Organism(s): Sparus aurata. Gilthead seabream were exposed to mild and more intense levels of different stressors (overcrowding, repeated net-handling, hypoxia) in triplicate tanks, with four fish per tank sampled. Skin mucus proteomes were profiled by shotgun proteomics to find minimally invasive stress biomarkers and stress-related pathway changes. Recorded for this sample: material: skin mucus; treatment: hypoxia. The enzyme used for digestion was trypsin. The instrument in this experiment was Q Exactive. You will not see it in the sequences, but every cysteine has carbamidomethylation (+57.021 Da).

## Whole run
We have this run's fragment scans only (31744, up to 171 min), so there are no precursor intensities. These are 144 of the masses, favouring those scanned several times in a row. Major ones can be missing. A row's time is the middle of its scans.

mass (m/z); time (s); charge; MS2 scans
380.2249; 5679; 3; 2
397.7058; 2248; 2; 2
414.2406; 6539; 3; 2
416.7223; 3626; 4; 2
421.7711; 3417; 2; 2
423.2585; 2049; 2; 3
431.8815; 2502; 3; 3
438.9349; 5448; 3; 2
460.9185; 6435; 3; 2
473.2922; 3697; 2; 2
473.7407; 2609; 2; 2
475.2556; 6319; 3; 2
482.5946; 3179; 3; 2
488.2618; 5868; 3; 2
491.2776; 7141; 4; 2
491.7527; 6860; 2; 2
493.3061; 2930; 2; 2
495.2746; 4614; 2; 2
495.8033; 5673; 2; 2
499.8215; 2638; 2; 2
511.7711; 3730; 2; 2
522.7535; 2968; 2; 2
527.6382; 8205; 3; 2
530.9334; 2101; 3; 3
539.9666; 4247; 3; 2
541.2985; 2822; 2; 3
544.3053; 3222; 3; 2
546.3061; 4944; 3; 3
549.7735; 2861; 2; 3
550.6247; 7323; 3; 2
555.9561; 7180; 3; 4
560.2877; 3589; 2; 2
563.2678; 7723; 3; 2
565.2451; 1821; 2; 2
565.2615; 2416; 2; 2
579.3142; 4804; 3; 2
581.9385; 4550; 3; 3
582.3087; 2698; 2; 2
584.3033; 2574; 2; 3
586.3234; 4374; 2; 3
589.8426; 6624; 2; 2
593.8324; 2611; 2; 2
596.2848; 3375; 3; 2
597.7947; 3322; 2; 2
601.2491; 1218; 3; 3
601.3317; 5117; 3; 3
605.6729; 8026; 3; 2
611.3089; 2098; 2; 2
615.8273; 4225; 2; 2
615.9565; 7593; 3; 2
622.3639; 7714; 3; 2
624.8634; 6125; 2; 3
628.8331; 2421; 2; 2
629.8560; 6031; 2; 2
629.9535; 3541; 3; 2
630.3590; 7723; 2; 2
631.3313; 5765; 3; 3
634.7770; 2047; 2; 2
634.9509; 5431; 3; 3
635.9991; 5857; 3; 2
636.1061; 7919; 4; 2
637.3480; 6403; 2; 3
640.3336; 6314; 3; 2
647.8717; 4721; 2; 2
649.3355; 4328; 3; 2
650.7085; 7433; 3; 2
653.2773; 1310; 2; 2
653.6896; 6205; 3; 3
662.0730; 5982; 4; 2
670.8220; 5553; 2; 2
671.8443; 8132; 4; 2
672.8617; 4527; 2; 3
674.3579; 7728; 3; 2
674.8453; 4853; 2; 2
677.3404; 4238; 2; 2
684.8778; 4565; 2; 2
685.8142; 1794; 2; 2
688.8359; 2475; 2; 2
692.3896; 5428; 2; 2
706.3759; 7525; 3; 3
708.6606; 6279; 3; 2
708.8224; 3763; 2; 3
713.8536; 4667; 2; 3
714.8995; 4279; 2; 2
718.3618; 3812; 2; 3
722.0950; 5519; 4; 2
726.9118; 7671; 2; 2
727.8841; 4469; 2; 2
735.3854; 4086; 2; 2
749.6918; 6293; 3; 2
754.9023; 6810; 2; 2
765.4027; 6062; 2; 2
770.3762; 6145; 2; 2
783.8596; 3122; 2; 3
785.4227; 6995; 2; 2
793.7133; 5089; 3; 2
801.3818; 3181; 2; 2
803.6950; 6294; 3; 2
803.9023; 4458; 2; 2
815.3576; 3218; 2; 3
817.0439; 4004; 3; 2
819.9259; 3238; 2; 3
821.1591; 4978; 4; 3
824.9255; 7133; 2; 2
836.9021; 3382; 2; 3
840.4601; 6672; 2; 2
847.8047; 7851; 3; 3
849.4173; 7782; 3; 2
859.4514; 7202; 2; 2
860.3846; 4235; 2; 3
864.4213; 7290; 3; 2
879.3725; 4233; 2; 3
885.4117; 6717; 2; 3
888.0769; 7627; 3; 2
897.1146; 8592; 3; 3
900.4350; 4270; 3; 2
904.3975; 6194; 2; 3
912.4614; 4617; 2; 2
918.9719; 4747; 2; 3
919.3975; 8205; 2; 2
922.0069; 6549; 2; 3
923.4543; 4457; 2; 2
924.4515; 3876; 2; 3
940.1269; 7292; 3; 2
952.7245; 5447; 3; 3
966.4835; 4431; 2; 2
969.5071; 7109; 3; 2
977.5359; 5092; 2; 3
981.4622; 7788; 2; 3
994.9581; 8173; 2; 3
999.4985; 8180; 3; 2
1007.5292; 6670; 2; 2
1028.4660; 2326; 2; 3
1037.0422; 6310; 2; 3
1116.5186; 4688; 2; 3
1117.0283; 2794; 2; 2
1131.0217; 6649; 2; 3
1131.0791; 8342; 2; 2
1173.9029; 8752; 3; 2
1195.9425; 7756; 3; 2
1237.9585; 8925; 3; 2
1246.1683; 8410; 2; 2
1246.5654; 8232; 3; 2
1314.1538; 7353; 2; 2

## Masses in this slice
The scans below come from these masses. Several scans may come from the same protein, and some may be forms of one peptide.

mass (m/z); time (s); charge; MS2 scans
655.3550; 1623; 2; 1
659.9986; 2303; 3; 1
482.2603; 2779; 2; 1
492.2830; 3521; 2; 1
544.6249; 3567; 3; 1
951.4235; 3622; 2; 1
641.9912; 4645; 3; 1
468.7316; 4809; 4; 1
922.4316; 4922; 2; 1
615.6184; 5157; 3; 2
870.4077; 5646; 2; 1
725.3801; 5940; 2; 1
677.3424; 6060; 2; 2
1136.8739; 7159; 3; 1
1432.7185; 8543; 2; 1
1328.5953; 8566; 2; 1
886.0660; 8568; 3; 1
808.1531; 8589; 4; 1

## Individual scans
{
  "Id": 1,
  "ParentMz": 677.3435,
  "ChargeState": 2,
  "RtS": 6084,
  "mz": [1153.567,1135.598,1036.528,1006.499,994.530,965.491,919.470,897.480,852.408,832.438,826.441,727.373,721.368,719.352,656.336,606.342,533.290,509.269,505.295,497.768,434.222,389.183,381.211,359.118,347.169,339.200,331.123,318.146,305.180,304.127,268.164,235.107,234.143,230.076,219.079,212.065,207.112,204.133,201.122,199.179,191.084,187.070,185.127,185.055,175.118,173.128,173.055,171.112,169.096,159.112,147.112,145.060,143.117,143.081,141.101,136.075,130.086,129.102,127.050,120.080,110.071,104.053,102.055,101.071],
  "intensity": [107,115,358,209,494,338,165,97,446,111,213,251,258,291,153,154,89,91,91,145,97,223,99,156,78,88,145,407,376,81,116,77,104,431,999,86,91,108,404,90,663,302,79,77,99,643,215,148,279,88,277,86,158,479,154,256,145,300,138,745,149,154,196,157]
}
Annotation:
104.053 imm. M
129.102 y1-H2O+
130.086 y1-NH3+
147.112 y1+
191.084 a2+
204.133 y2+
219.079 b2+
305.180 y3+
318.146 b3+
389.183 b4+
505.295 y5+
606.342 y6+
721.368 y7+
852.408 y8+
965.491 y9+
1036.528 y10+
1135.598 y11+
Possible peptides:
- SMVALMDTSITGK (99%)
Protein: Zgc:136872 (LOC115565930, A0A671WMB8)

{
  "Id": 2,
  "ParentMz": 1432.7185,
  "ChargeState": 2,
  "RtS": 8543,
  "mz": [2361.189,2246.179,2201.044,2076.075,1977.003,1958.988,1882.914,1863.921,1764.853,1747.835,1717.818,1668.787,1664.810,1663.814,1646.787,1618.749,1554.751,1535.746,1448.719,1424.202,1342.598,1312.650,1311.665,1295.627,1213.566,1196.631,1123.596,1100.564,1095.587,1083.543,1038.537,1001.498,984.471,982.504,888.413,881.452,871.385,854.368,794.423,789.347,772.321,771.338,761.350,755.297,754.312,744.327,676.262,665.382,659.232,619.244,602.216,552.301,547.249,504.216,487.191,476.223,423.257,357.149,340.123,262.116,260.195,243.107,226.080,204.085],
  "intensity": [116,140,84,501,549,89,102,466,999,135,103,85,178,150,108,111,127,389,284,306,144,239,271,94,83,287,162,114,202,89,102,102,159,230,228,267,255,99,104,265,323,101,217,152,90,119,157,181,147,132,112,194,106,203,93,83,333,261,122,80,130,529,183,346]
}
Annotation:
226.080 b2-NH3+
243.107 b2+
260.195 y2+
262.116 internal-NF
340.123 b3-NH3+
357.149 b3+
423.257 y3+
476.223 a4+
487.191 b4-NH3+
504.216 b4+
552.301 y4+
602.216 b5-NH3+
619.244 b5+
659.232 b6-NH3+
665.382 y5+
676.262 b6+
761.350 a7+
771.338 b7-H2O+
772.321 b7-NH3+
789.347 b7+
794.423 y6+
871.385 b8-NH3+
881.452 y7+
888.413 b8+
982.504 y8+
984.471 b9-NH3+
1001.498 b9+
1038.537 y18++
1083.543 b10-NH3+
1095.587 y9+
1100.564 b10+
1123.596 y20++
1196.631 y10+
1311.665 y11+
1312.650 b12-NH3+
1424.202 p-NH3++
1448.719 y12+
1535.746 y13+
1646.787 y14-NH3+
1663.814 y14+
1664.810 y14+ isotope
1668.787 b15+
1747.835 y15-NH3+
1764.853 y15+
1863.921 y16+
1882.914 b17+
1958.988 y17-H2O+
1977.003 y17+
2076.075 y18+
2246.179 y20+
2361.189 y21+
Possible peptides:
- NQNFDGIVLVTQSHDTLTSELEYLK (99%)
Protein: Zgc:152830 (zgc:152830, A0A671U9K6)

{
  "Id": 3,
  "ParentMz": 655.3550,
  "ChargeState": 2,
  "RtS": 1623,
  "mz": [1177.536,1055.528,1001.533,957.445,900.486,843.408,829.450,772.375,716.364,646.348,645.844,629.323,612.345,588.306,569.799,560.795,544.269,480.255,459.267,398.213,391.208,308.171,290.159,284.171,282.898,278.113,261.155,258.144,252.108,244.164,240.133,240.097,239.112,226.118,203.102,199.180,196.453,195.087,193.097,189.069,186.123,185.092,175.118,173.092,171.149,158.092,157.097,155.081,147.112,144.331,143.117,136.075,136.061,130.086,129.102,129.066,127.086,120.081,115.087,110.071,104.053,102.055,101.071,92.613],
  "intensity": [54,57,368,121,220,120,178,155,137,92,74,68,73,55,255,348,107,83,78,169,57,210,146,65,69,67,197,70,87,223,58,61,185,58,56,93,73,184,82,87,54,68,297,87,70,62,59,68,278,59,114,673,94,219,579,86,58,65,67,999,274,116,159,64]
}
Annotation:
101.071 imm. Q
102.055 imm. E
110.071 imm. H
143.117 a2+
158.092 y1-NH3+
175.118 y1+
290.159 b3-H2O+
308.171 b3+
391.208 b4-H2O+
459.267 y4+
480.255 b5+
560.795 y10-H2O++
569.799 y10++
588.306 y5+
645.844 p-H2O++
646.348 p-H2O++ isotope
716.364 y6+
829.450 y7+
900.486 y8+
1001.533 y9+
Possible peptides:
- AVHTAIQEGINR isolated at M+1 (99%)
Protein: Long-chain-fatty-acid--CoA ligase ACSBG2 (ACSBG2, A0A671WSG9)

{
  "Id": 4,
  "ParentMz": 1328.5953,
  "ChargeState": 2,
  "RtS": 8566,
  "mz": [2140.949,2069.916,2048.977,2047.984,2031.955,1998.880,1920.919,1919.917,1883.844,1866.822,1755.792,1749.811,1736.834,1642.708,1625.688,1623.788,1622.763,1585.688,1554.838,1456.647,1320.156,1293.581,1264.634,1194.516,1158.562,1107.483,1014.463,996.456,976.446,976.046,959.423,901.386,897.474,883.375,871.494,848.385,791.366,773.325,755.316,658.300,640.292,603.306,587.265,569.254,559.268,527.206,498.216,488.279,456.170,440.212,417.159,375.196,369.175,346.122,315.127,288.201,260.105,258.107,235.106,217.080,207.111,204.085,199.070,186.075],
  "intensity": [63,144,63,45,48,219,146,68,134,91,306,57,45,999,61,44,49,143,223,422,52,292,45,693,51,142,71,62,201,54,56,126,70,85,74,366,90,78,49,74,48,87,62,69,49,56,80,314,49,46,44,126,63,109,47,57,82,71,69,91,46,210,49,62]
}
Annotation:
199.070 internal-SE-H2O
217.080 internal-SE
258.107 internal-AAD
260.105 internal-MQ
315.127 internal-ADQ
346.122 internal-SEE
369.175 b4-H2O+
375.196 y3+
417.159 internal-SEEA
488.279 y4+
498.216 b5-H2O+
559.268 a6+
569.254 b6-H2O+
587.265 b6+
603.306 y5+
640.292 b7-H2O+
658.300 b7+
755.316 b8-H2O+
773.325 b8+
791.366 y7+
848.385 y8+
883.375 b9-H2O+
901.386 b9+
959.423 y9-NH3+
976.446 y9+
996.456 b10-H2O+
1014.463 b10+
1107.483 y10+
1194.516 y11+
1293.581 y12+
1456.647 y13+
1585.688 y14+
1625.688 y15-NH3+
1642.708 y15+
1755.792 y16+
1866.822 y17-NH3+
1883.844 y17+
1998.880 y18+
2069.916 y19+
2140.949 y20+
Possible peptides:
- GLSEEAADQIGEYVSMQGGMDLAER (99%)
Protein: histidine--tRNA ligase (HARS1, A0A671VC14)

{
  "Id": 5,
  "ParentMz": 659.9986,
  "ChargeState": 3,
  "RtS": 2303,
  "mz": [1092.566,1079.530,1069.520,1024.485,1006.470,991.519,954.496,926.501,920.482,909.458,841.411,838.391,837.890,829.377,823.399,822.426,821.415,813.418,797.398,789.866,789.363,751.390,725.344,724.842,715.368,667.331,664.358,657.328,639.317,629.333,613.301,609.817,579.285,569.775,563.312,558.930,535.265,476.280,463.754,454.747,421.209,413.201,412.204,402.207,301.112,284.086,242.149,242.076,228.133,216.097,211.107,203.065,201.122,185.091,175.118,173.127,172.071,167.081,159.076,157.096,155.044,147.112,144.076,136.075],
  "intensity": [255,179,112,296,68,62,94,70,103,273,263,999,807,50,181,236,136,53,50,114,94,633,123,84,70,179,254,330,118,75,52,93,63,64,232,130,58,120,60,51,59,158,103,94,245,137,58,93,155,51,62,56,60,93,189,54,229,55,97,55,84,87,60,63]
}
Annotation:
157.096 internal-PS-CO
159.076 b2+
167.081 internal-PS-H2O
173.127 internal-SI-CO
175.118 y1+
185.091 internal-PS
201.122 internal-SI
203.065 internal-DS
402.207 b4+
412.204 b9-H2O++
413.201 internal-PSID
421.209 b9++
476.280 y4+
535.265 b11++
563.312 y5+
569.775 b12-H2O++
629.333 a7+
639.317 b7-H2O+
657.328 b7+
664.358 y6+
751.390 y7+
813.418 a9+
822.426 y8+
823.399 b9-H2O+
841.411 b9+
909.458 y9+
926.501 a10+
954.496 b10+
1006.470 y10-H2O+
1024.485 y10+
1069.520 b11+
Possible peptides:
- TGSRPGTPSIDSASTSSTLR (99%)
Protein: Transcription initiation factor IIF subunit alpha (GTF2F1, A0A671UUG0)

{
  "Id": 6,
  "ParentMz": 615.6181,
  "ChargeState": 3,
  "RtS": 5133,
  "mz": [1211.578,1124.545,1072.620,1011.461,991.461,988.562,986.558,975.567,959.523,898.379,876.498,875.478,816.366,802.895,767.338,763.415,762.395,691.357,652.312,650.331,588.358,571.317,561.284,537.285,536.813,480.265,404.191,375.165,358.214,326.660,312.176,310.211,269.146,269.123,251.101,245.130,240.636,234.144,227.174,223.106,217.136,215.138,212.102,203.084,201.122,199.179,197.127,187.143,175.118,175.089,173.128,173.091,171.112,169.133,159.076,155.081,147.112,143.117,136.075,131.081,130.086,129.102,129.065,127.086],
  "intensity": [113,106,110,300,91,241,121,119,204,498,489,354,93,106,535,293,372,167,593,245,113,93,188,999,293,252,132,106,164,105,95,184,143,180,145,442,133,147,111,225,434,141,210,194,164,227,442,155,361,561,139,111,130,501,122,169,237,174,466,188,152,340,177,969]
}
Annotation:
136.075 imm. Y
175.089 a2+
175.118 y1+
203.084 b2+
240.636 y4++
269.123 internal-GPN
269.146 y5++
312.176 y2+
326.660 y6++
358.214 internal-IIM
375.165 y7-H2O++
480.265 y4+
537.285 y5+
652.312 y6+
767.338 y7+
816.366 b8-H2O+
898.379 y8+
1011.461 y9+
1124.545 y10+
1211.578 y11+
Possible peptides:
- AMGPNYSIIMDN(+0.98)GPAHR (99%)
Protein: Zgc:152830 (zgc:152830, A0A671U9K6)

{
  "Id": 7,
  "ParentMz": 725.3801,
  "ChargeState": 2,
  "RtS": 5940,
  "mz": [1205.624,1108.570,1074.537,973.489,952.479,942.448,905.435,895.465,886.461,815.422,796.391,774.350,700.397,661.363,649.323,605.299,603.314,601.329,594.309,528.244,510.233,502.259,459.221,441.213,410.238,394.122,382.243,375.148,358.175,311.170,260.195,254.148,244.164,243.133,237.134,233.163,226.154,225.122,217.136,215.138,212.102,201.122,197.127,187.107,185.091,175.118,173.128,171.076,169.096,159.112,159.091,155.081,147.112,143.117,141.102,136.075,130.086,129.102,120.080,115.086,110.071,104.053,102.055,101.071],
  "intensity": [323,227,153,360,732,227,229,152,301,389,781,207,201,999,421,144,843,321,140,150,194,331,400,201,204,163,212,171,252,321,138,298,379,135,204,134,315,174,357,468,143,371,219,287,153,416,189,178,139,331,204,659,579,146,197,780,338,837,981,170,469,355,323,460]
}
Annotation:
104.053 imm. M
120.080 imm. F
175.118 y1+
217.136 a2+
254.148 internal-PGV
311.170 internal-PGVG
410.238 internal-PGVGV
594.309 y13-H2O++
603.314 y13++
649.323 y7+
796.391 y8+
895.465 y9+
952.479 y10+
1108.570 y12+
1205.624 y13+
Possible peptides:
- MLPGVGVFGTGSTAR (99%)
Protein: Glucose-fructose oxidoreductase domain-containing protein 2 (GFOD2, A0A671U9K7)
Another precursor seems to contribute: QFVTSADVVSGNPK/2 at m/z 724.87, with y1+ 147.112, y2+ 244.164, y5+ 502.259, y6+ 601.329, y7+ 700.397, y8+ 815.422, y9+ 886.461, y10+ 973.489, y11+ 1074.537

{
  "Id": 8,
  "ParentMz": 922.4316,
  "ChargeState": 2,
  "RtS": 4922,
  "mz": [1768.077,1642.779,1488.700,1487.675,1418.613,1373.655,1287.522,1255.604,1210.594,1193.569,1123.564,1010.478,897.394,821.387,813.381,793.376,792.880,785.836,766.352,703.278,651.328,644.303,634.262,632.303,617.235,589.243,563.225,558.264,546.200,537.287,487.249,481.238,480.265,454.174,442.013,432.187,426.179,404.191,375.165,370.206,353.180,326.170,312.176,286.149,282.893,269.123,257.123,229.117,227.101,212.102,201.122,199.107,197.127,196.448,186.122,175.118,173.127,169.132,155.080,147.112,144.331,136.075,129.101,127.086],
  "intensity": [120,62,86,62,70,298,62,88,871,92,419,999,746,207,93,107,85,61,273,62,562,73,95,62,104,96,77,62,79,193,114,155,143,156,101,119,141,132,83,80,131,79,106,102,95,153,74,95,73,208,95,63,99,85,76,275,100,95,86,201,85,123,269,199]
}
Relative to scan 6, the neutral mass is about 0.98 Da lighter. Recurring here: scan 6's y1+, y2+, y4+ and y5+. Moved by the same mass: scan 6's y6+ to 651.328, y7+ to 766.352, y8+ to 897.394, y9+ to 1010.478, y10+ to 1123.564.
Annotation:
127.086 internal-GP-CO
136.075 imm. Y
155.080 internal-GP
173.127 internal-SI-CO
175.118 y1+
201.122 internal-SI
212.102 internal-PN
269.123 internal-GPN
312.176 y2+
375.165 internal-PNY
432.187 internal-GPNY
454.174 b5-NH3+
480.265 y4+
537.287 y5+
617.235 b6-NH3+
634.262 b6+
651.328 y6+
703.278 b7-H2O+
766.352 y7+
792.880 y14++
793.376 y14++ isotope
821.387 y15++
897.394 y8+
1010.478 y9+
1123.564 y10+
1193.569 y11-NH3+
1210.594 y11+
1373.655 y12+
Possible peptides:
- AMGPNYSIIMDNGPAHR (99%)
Protein: Zgc:152830 (zgc:152830, A0A671U9K6)

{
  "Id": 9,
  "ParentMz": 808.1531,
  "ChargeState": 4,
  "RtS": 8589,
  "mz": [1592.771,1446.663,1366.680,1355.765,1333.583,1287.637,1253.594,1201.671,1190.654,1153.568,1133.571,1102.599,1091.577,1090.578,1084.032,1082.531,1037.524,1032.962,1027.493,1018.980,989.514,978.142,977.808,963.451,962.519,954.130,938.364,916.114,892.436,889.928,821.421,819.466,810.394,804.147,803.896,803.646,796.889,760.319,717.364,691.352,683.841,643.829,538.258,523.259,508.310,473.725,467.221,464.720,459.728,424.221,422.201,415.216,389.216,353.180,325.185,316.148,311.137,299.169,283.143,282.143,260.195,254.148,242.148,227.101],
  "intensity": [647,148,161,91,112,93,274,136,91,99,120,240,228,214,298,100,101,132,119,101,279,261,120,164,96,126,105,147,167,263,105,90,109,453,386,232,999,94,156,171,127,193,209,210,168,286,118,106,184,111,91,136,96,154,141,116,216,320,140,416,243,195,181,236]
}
Annotation:
227.101 internal-PE
242.148 internal-LQ
260.195 y2+
282.143 b3-NH3+
299.169 b3+
353.180 b4-NH3+
389.216 internal-LQF
467.221 b5-NH3+
473.725 b10-H2O++
508.310 y4+
523.259 b11-H2O++
538.258 b6-NH3+
643.829 b13-H2O++
683.841 y11++
717.364 b14-H2O++
796.889 y13++
803.646 p-H2O++++
803.896 p-NH3++++
804.147 p-NH3++++ isotope
889.928 y14++
892.436 y22+++
916.114 y23+++
954.130 y24+++
977.808 y25+++
978.142 y25+++ isotope
1018.980 y16-NH3++
1027.493 y16++
1037.524 y8+
1084.032 y17++
1133.571 y18++
1253.594 y10+
1287.637 b13-NH3+
1366.680 y11+
1592.771 y13+
Possible peptides:
- QGLANAGQSHVLQFWPELSEEERDTFLK (99%)
Protein: UDP-N-acetylglucosamine pyrophosphorylase 1, like 1 (UAP1L1, A0A671YFM0)

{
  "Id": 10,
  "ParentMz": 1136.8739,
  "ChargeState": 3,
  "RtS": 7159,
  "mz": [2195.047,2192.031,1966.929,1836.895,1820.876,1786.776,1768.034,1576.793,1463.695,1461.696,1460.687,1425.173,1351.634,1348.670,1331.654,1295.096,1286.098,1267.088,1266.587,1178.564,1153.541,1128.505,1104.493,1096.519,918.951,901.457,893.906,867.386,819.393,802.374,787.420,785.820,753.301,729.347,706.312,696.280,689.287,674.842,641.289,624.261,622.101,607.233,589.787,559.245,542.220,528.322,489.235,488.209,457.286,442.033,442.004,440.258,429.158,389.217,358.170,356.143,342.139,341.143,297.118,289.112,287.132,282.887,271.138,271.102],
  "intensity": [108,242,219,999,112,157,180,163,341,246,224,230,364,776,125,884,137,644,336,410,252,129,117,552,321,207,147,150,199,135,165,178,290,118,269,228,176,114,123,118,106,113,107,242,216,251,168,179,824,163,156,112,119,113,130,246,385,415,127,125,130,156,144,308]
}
Annotation: no assignments
Possible peptides: unknown

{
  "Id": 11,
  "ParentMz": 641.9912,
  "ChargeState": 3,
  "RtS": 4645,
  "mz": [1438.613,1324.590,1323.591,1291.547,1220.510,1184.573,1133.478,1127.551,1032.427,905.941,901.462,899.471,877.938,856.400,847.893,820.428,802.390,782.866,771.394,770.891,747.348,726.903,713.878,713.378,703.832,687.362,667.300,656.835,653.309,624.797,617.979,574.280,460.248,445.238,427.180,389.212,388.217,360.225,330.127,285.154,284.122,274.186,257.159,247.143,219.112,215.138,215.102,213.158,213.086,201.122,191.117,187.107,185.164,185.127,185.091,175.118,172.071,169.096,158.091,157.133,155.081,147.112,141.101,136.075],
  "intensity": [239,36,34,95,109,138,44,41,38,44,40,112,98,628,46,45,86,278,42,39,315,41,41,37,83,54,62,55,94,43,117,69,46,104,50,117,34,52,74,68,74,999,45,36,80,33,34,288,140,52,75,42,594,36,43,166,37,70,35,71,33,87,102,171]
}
Annotation:
136.075 imm. Y
155.081 internal-GP
158.091 y1-NH3+
175.118 y1+
185.164 a2+
187.107 internal-DV-CO
191.117 internal-FA-CO
213.158 b2+
215.102 internal-DV
219.112 internal-FA
247.143 internal-VF
257.159 y2-NH3+
274.186 y2+
330.127 internal-DDV
360.225 b3+
389.212 y3+
624.797 y10++
653.309 y11++
667.300 y5+
703.832 y12++
747.348 y13++
782.866 y14++
847.893 y15-NH3++
856.400 y15++
905.941 y16++
Possible peptides:
- LVFASTGPVNRDYDDVR (99%)
Protein: Zgc:152830 (zgc:152830, A0A671U9K6)

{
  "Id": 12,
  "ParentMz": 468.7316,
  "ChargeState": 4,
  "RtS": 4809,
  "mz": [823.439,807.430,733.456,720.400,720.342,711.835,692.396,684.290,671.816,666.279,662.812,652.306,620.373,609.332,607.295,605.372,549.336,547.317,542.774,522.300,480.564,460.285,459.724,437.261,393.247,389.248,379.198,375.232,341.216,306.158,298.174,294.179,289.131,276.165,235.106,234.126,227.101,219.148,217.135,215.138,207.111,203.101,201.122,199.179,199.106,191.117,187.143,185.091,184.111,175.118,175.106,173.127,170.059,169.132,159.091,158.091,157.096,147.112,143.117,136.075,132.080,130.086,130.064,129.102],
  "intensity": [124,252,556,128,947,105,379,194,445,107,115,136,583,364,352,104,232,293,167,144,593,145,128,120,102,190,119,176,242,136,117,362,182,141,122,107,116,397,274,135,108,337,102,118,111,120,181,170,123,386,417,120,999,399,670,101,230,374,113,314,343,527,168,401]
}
Annotation:
158.091 y1-NH3+
159.091 imm. W
175.118 y1+
276.165 y2+
306.158 a2+
389.248 y3+
460.285 y4+
480.564 y12+++
542.774 y9++
547.317 y5+
607.295 y10++
662.812 y11-H2O++
671.816 y11++
711.835 y12-NH3++
720.342 y12++
Possible peptides:
- WFVPEEERHDSALTR (99%)
Protein: Glutathione S-transferase rho (LOC115578778, A0A671U177)

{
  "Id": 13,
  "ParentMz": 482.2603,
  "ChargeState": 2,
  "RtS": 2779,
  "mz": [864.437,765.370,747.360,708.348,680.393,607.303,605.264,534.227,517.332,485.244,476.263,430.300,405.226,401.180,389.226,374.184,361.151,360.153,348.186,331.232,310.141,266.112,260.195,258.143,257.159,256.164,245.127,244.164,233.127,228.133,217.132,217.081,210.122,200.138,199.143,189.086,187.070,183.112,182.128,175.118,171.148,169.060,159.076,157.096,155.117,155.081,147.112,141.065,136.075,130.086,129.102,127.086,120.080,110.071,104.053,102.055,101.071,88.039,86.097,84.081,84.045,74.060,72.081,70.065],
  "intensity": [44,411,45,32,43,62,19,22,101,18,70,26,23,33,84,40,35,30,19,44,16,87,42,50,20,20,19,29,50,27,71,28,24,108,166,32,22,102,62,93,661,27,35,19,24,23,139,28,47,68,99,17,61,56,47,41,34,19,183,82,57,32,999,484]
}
Annotation:
72.081 imm. V
74.060 imm. T
104.053 imm. M
129.102 internal-VG-CO
141.065 internal-GT-H2O
157.096 internal-VG
159.076 internal-GT
171.148 a2+
175.118 y1+
199.143 b2+
256.164 b3+
257.159 y2-NH3+
258.143 internal-VGT
361.151 internal-GTMA
374.184 y7-H2O++
405.226 y3+
476.263 y4+
607.303 y5+
708.348 y6+
747.360 y7-H2O+
765.370 y7+
864.437 y8+
Possible peptides:
- VVGTMAMVR (99%)
Protein: Zgc:152830 (zgc:152830, A0A671U9K6)

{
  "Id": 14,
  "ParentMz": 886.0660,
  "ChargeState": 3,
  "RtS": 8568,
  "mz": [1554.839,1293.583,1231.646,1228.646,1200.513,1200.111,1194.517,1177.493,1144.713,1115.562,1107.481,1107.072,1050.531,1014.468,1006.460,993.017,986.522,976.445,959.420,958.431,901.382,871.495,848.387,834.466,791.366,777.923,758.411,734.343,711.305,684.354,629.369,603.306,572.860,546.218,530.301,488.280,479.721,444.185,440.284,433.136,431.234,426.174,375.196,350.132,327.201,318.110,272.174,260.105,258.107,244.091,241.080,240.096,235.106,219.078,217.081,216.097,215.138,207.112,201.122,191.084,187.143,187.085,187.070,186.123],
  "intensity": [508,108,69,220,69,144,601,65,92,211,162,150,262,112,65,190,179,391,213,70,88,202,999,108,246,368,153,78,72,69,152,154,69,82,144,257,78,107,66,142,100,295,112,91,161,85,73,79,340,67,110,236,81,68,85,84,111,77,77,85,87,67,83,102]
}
Same neutral mass as scan 4, at another charge and at about the same time. Shared peaks include scan 4's y4+, y5+, y7+, y8+, y9+, y10+, y11+ and y12+.
Annotation:
258.107 internal-AAD
350.132 internal-GEY
375.196 y3+
479.721 y9-H2O++
488.280 y4+
603.306 y5+
734.343 y6+
791.366 y7+
848.387 y8+
901.382 b9+
958.431 y9-H2O+
959.420 y9-NH3+
976.445 y9+
1014.468 b10+
1107.481 y10+
1177.493 y11-NH3+
1194.517 y11+
1293.583 y12+
Possible peptides:
- GLSEEAADQIGEYVSMQGGMDLAER (99%)
Protein: histidine--tRNA ligase (HARS1, A0A671VC14)

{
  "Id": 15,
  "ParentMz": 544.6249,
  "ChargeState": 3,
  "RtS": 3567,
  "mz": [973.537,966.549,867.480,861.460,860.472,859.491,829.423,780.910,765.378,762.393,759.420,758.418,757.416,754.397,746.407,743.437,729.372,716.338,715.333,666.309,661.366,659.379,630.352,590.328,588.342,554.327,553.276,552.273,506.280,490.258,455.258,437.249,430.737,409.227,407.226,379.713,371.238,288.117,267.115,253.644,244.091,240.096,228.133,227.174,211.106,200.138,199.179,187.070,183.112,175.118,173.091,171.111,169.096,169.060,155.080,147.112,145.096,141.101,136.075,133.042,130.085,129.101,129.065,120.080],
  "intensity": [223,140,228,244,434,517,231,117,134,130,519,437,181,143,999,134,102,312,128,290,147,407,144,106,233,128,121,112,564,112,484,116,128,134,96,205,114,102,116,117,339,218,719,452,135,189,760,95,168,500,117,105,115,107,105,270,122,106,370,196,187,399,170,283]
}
Annotation:
129.065 b2+
133.042 imm. C(cam)
175.118 y1+
253.644 y4++
409.227 y3+
506.280 y4+
666.309 y5+
729.372 b13++
754.397 b7+
765.378 y6+
780.910 y13++
867.480 b8+
966.549 b9+
Possible peptides:
- AGMQRPLLVCPPHR (99%)
Protein: Zgc:152830 (zgc:152830, A0A671U9K6)

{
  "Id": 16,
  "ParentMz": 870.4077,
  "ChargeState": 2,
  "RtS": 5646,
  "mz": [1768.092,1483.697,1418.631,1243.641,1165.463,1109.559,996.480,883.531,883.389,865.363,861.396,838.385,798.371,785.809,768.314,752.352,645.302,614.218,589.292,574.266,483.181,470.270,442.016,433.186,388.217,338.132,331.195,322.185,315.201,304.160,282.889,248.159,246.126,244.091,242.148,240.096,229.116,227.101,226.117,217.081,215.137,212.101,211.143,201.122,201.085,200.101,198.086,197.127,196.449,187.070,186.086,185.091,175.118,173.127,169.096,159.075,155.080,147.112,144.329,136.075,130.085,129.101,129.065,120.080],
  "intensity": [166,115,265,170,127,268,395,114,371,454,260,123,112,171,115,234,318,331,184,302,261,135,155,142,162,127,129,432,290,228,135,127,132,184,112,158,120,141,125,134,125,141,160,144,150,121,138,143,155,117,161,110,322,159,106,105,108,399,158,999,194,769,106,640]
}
Annotation:
129.101 y1-H2O+
130.085 y1-NH3+
136.075 imm. Y
147.112 y1+
186.086 b2+
240.096 b3-NH3+
331.195 y3+
388.217 y4+
483.181 b5-NH3+
589.292 y6+
614.218 b6-NH3+
752.352 y7+
861.396 p-H2O++
883.389 y8+
996.480 y9+
1109.559 y10+
Possible peptides:
- QGAENMILMYSNGPSK (99%)
Protein: protein kinase C (PKN2, A0A671XPI9)

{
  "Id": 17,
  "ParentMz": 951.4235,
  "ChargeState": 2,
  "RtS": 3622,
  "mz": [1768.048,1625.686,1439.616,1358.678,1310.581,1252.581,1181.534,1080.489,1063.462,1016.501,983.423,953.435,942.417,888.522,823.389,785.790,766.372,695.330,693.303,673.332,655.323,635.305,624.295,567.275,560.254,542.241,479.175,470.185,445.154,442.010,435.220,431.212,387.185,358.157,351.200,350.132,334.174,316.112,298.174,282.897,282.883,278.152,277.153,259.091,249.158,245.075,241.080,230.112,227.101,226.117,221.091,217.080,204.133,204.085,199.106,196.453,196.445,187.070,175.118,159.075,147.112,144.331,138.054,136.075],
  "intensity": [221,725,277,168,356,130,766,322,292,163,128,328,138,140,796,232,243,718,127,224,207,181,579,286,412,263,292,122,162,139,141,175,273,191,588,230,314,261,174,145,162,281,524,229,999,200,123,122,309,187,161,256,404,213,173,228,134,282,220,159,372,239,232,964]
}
Annotation:
136.075 imm. Y
147.112 y1+
159.075 internal-GE-CO
187.070 internal-GE
204.133 y2+
217.080 internal-SE
221.091 internal-YG
230.112 internal-TQ
241.080 internal-EE-H2O
249.158 a2+
259.091 internal-EE
277.153 b2+
316.112 internal-GEE
334.174 b3+
350.132 internal-YGE
351.200 y3+
445.154 internal-GEEE
479.175 internal-YGEE
567.275 y5+
624.295 y6+
695.330 y7+
766.372 y8+
823.389 y9+
942.417 p-H2O++
1063.462 y11-NH3+
1080.489 y11+
1181.534 y12+
1310.581 y13+
1439.616 y14+
1625.686 y16+
Possible peptides:
- IYGEEETQEGAAGSEFGK (99%)
Protein: Transcription initiation factor IIF subunit alpha (GTF2F1, A0A671UUG0)

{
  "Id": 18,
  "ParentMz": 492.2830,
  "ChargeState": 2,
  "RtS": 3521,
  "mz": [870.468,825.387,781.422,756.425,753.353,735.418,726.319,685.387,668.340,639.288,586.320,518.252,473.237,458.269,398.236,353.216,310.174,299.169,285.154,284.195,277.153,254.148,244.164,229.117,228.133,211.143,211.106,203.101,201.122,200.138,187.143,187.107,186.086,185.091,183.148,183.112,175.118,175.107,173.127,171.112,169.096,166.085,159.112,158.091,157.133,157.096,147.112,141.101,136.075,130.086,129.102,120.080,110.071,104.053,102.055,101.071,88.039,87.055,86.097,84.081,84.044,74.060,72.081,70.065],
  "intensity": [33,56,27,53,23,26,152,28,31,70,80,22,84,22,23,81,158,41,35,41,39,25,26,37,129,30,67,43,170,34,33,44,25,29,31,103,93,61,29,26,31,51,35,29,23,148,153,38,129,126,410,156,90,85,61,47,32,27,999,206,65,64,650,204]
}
Annotation:
72.081 imm. V
84.081 imm. K-NH3
86.097 imm. L/I
87.055 imm. N
129.102 y1-H2O+
130.086 y1-NH3+
136.075 imm. Y
147.112 y1+
158.091 internal-NA-CO
171.112 internal-AV
186.086 internal-NA
200.138 a2+
211.106 b2-NH3+
228.133 b2+
277.153 internal-IY
284.195 internal-AVI
285.154 y4-NH3++
299.169 b3+
310.174 y2+
398.236 b4+
473.237 y3+
586.320 y4+
685.387 y5+
756.425 y6+
870.468 y7+
Possible peptides:
- LNAVIYYK (99%)
Protein: Glutathione S-transferase rho (LOC115578778, A0A671U177)

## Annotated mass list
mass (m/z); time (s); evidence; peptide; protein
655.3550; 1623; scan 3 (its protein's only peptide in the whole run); AVHTAIQEGINR isolated at M+1; ACSBG2 (rests on one peptide)
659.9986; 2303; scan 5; TGSRPGTPSIDSASTSSTLR; GTF2F1
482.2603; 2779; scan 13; VVGTMAMVR; Zgc:152830 (A0A671U9K6)
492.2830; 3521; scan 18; LNAVIYYK; Glutathione S-transferase rho (A0A671U177)
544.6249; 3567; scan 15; AGMQRPLLVCPPHR; Zgc:152830 (A0A671U9K6)
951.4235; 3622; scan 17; IYGEEETQEGAAGSEFGK; GTF2F1
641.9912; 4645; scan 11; LVFASTGPVNRDYDDVR; Zgc:152830 (A0A671U9K6)
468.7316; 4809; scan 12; WFVPEEERHDSALTR; Glutathione S-transferase rho (A0A671U177)
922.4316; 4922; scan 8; AMGPNYSIIMDNGPAHR; Zgc:152830 (A0A671U9K6)
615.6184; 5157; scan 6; AMGPNYSIIMDN(+0.98)GPAHR; Zgc:152830 (A0A671U9K6)
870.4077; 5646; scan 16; QGAENMILMYSNGPSK; PKN2
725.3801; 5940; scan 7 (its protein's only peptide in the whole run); MLPGVGVFGTGSTAR; GFOD2 (rests on one peptide)
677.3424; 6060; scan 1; SMVALMDTSITGK; Zgc:136872 (A0A671WMB8)
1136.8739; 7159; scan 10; unknown; -
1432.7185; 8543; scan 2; NQNFDGIVLVTQSHDTLTSELEYLK; Zgc:152830 (A0A671U9K6)
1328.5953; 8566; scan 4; GLSEEAADQIGEYVSMQGGMDLAER; HARS1
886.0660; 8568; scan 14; GLSEEAADQIGEYVSMQGGMDLAER; HARS1
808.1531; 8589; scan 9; QGLANAGQSHVLQFWPELSEEERDTFLK; UAP1L1

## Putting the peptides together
- Scans 2, 6, 8, 11, 13 and 15: 5 peptides of Zgc:152830 (zgc:152830, A0A671U9K6). These scans cover residues 16-40, 70-86, 102-115, 311-319 and 386-402 of its 517 residues.
- Scans 5 and 17: 2 peptides of Transcription initiation factor IIF subunit alpha (GTF2F1, A0A671UUG0). These scans cover residues 56-73 and 390-409 of its 531 residues.
- Scans 12 and 18: 2 peptides of Glutathione S-transferase rho (LOC115578778, A0A671U177). These scans cover residues 113-135 of its 226 residues.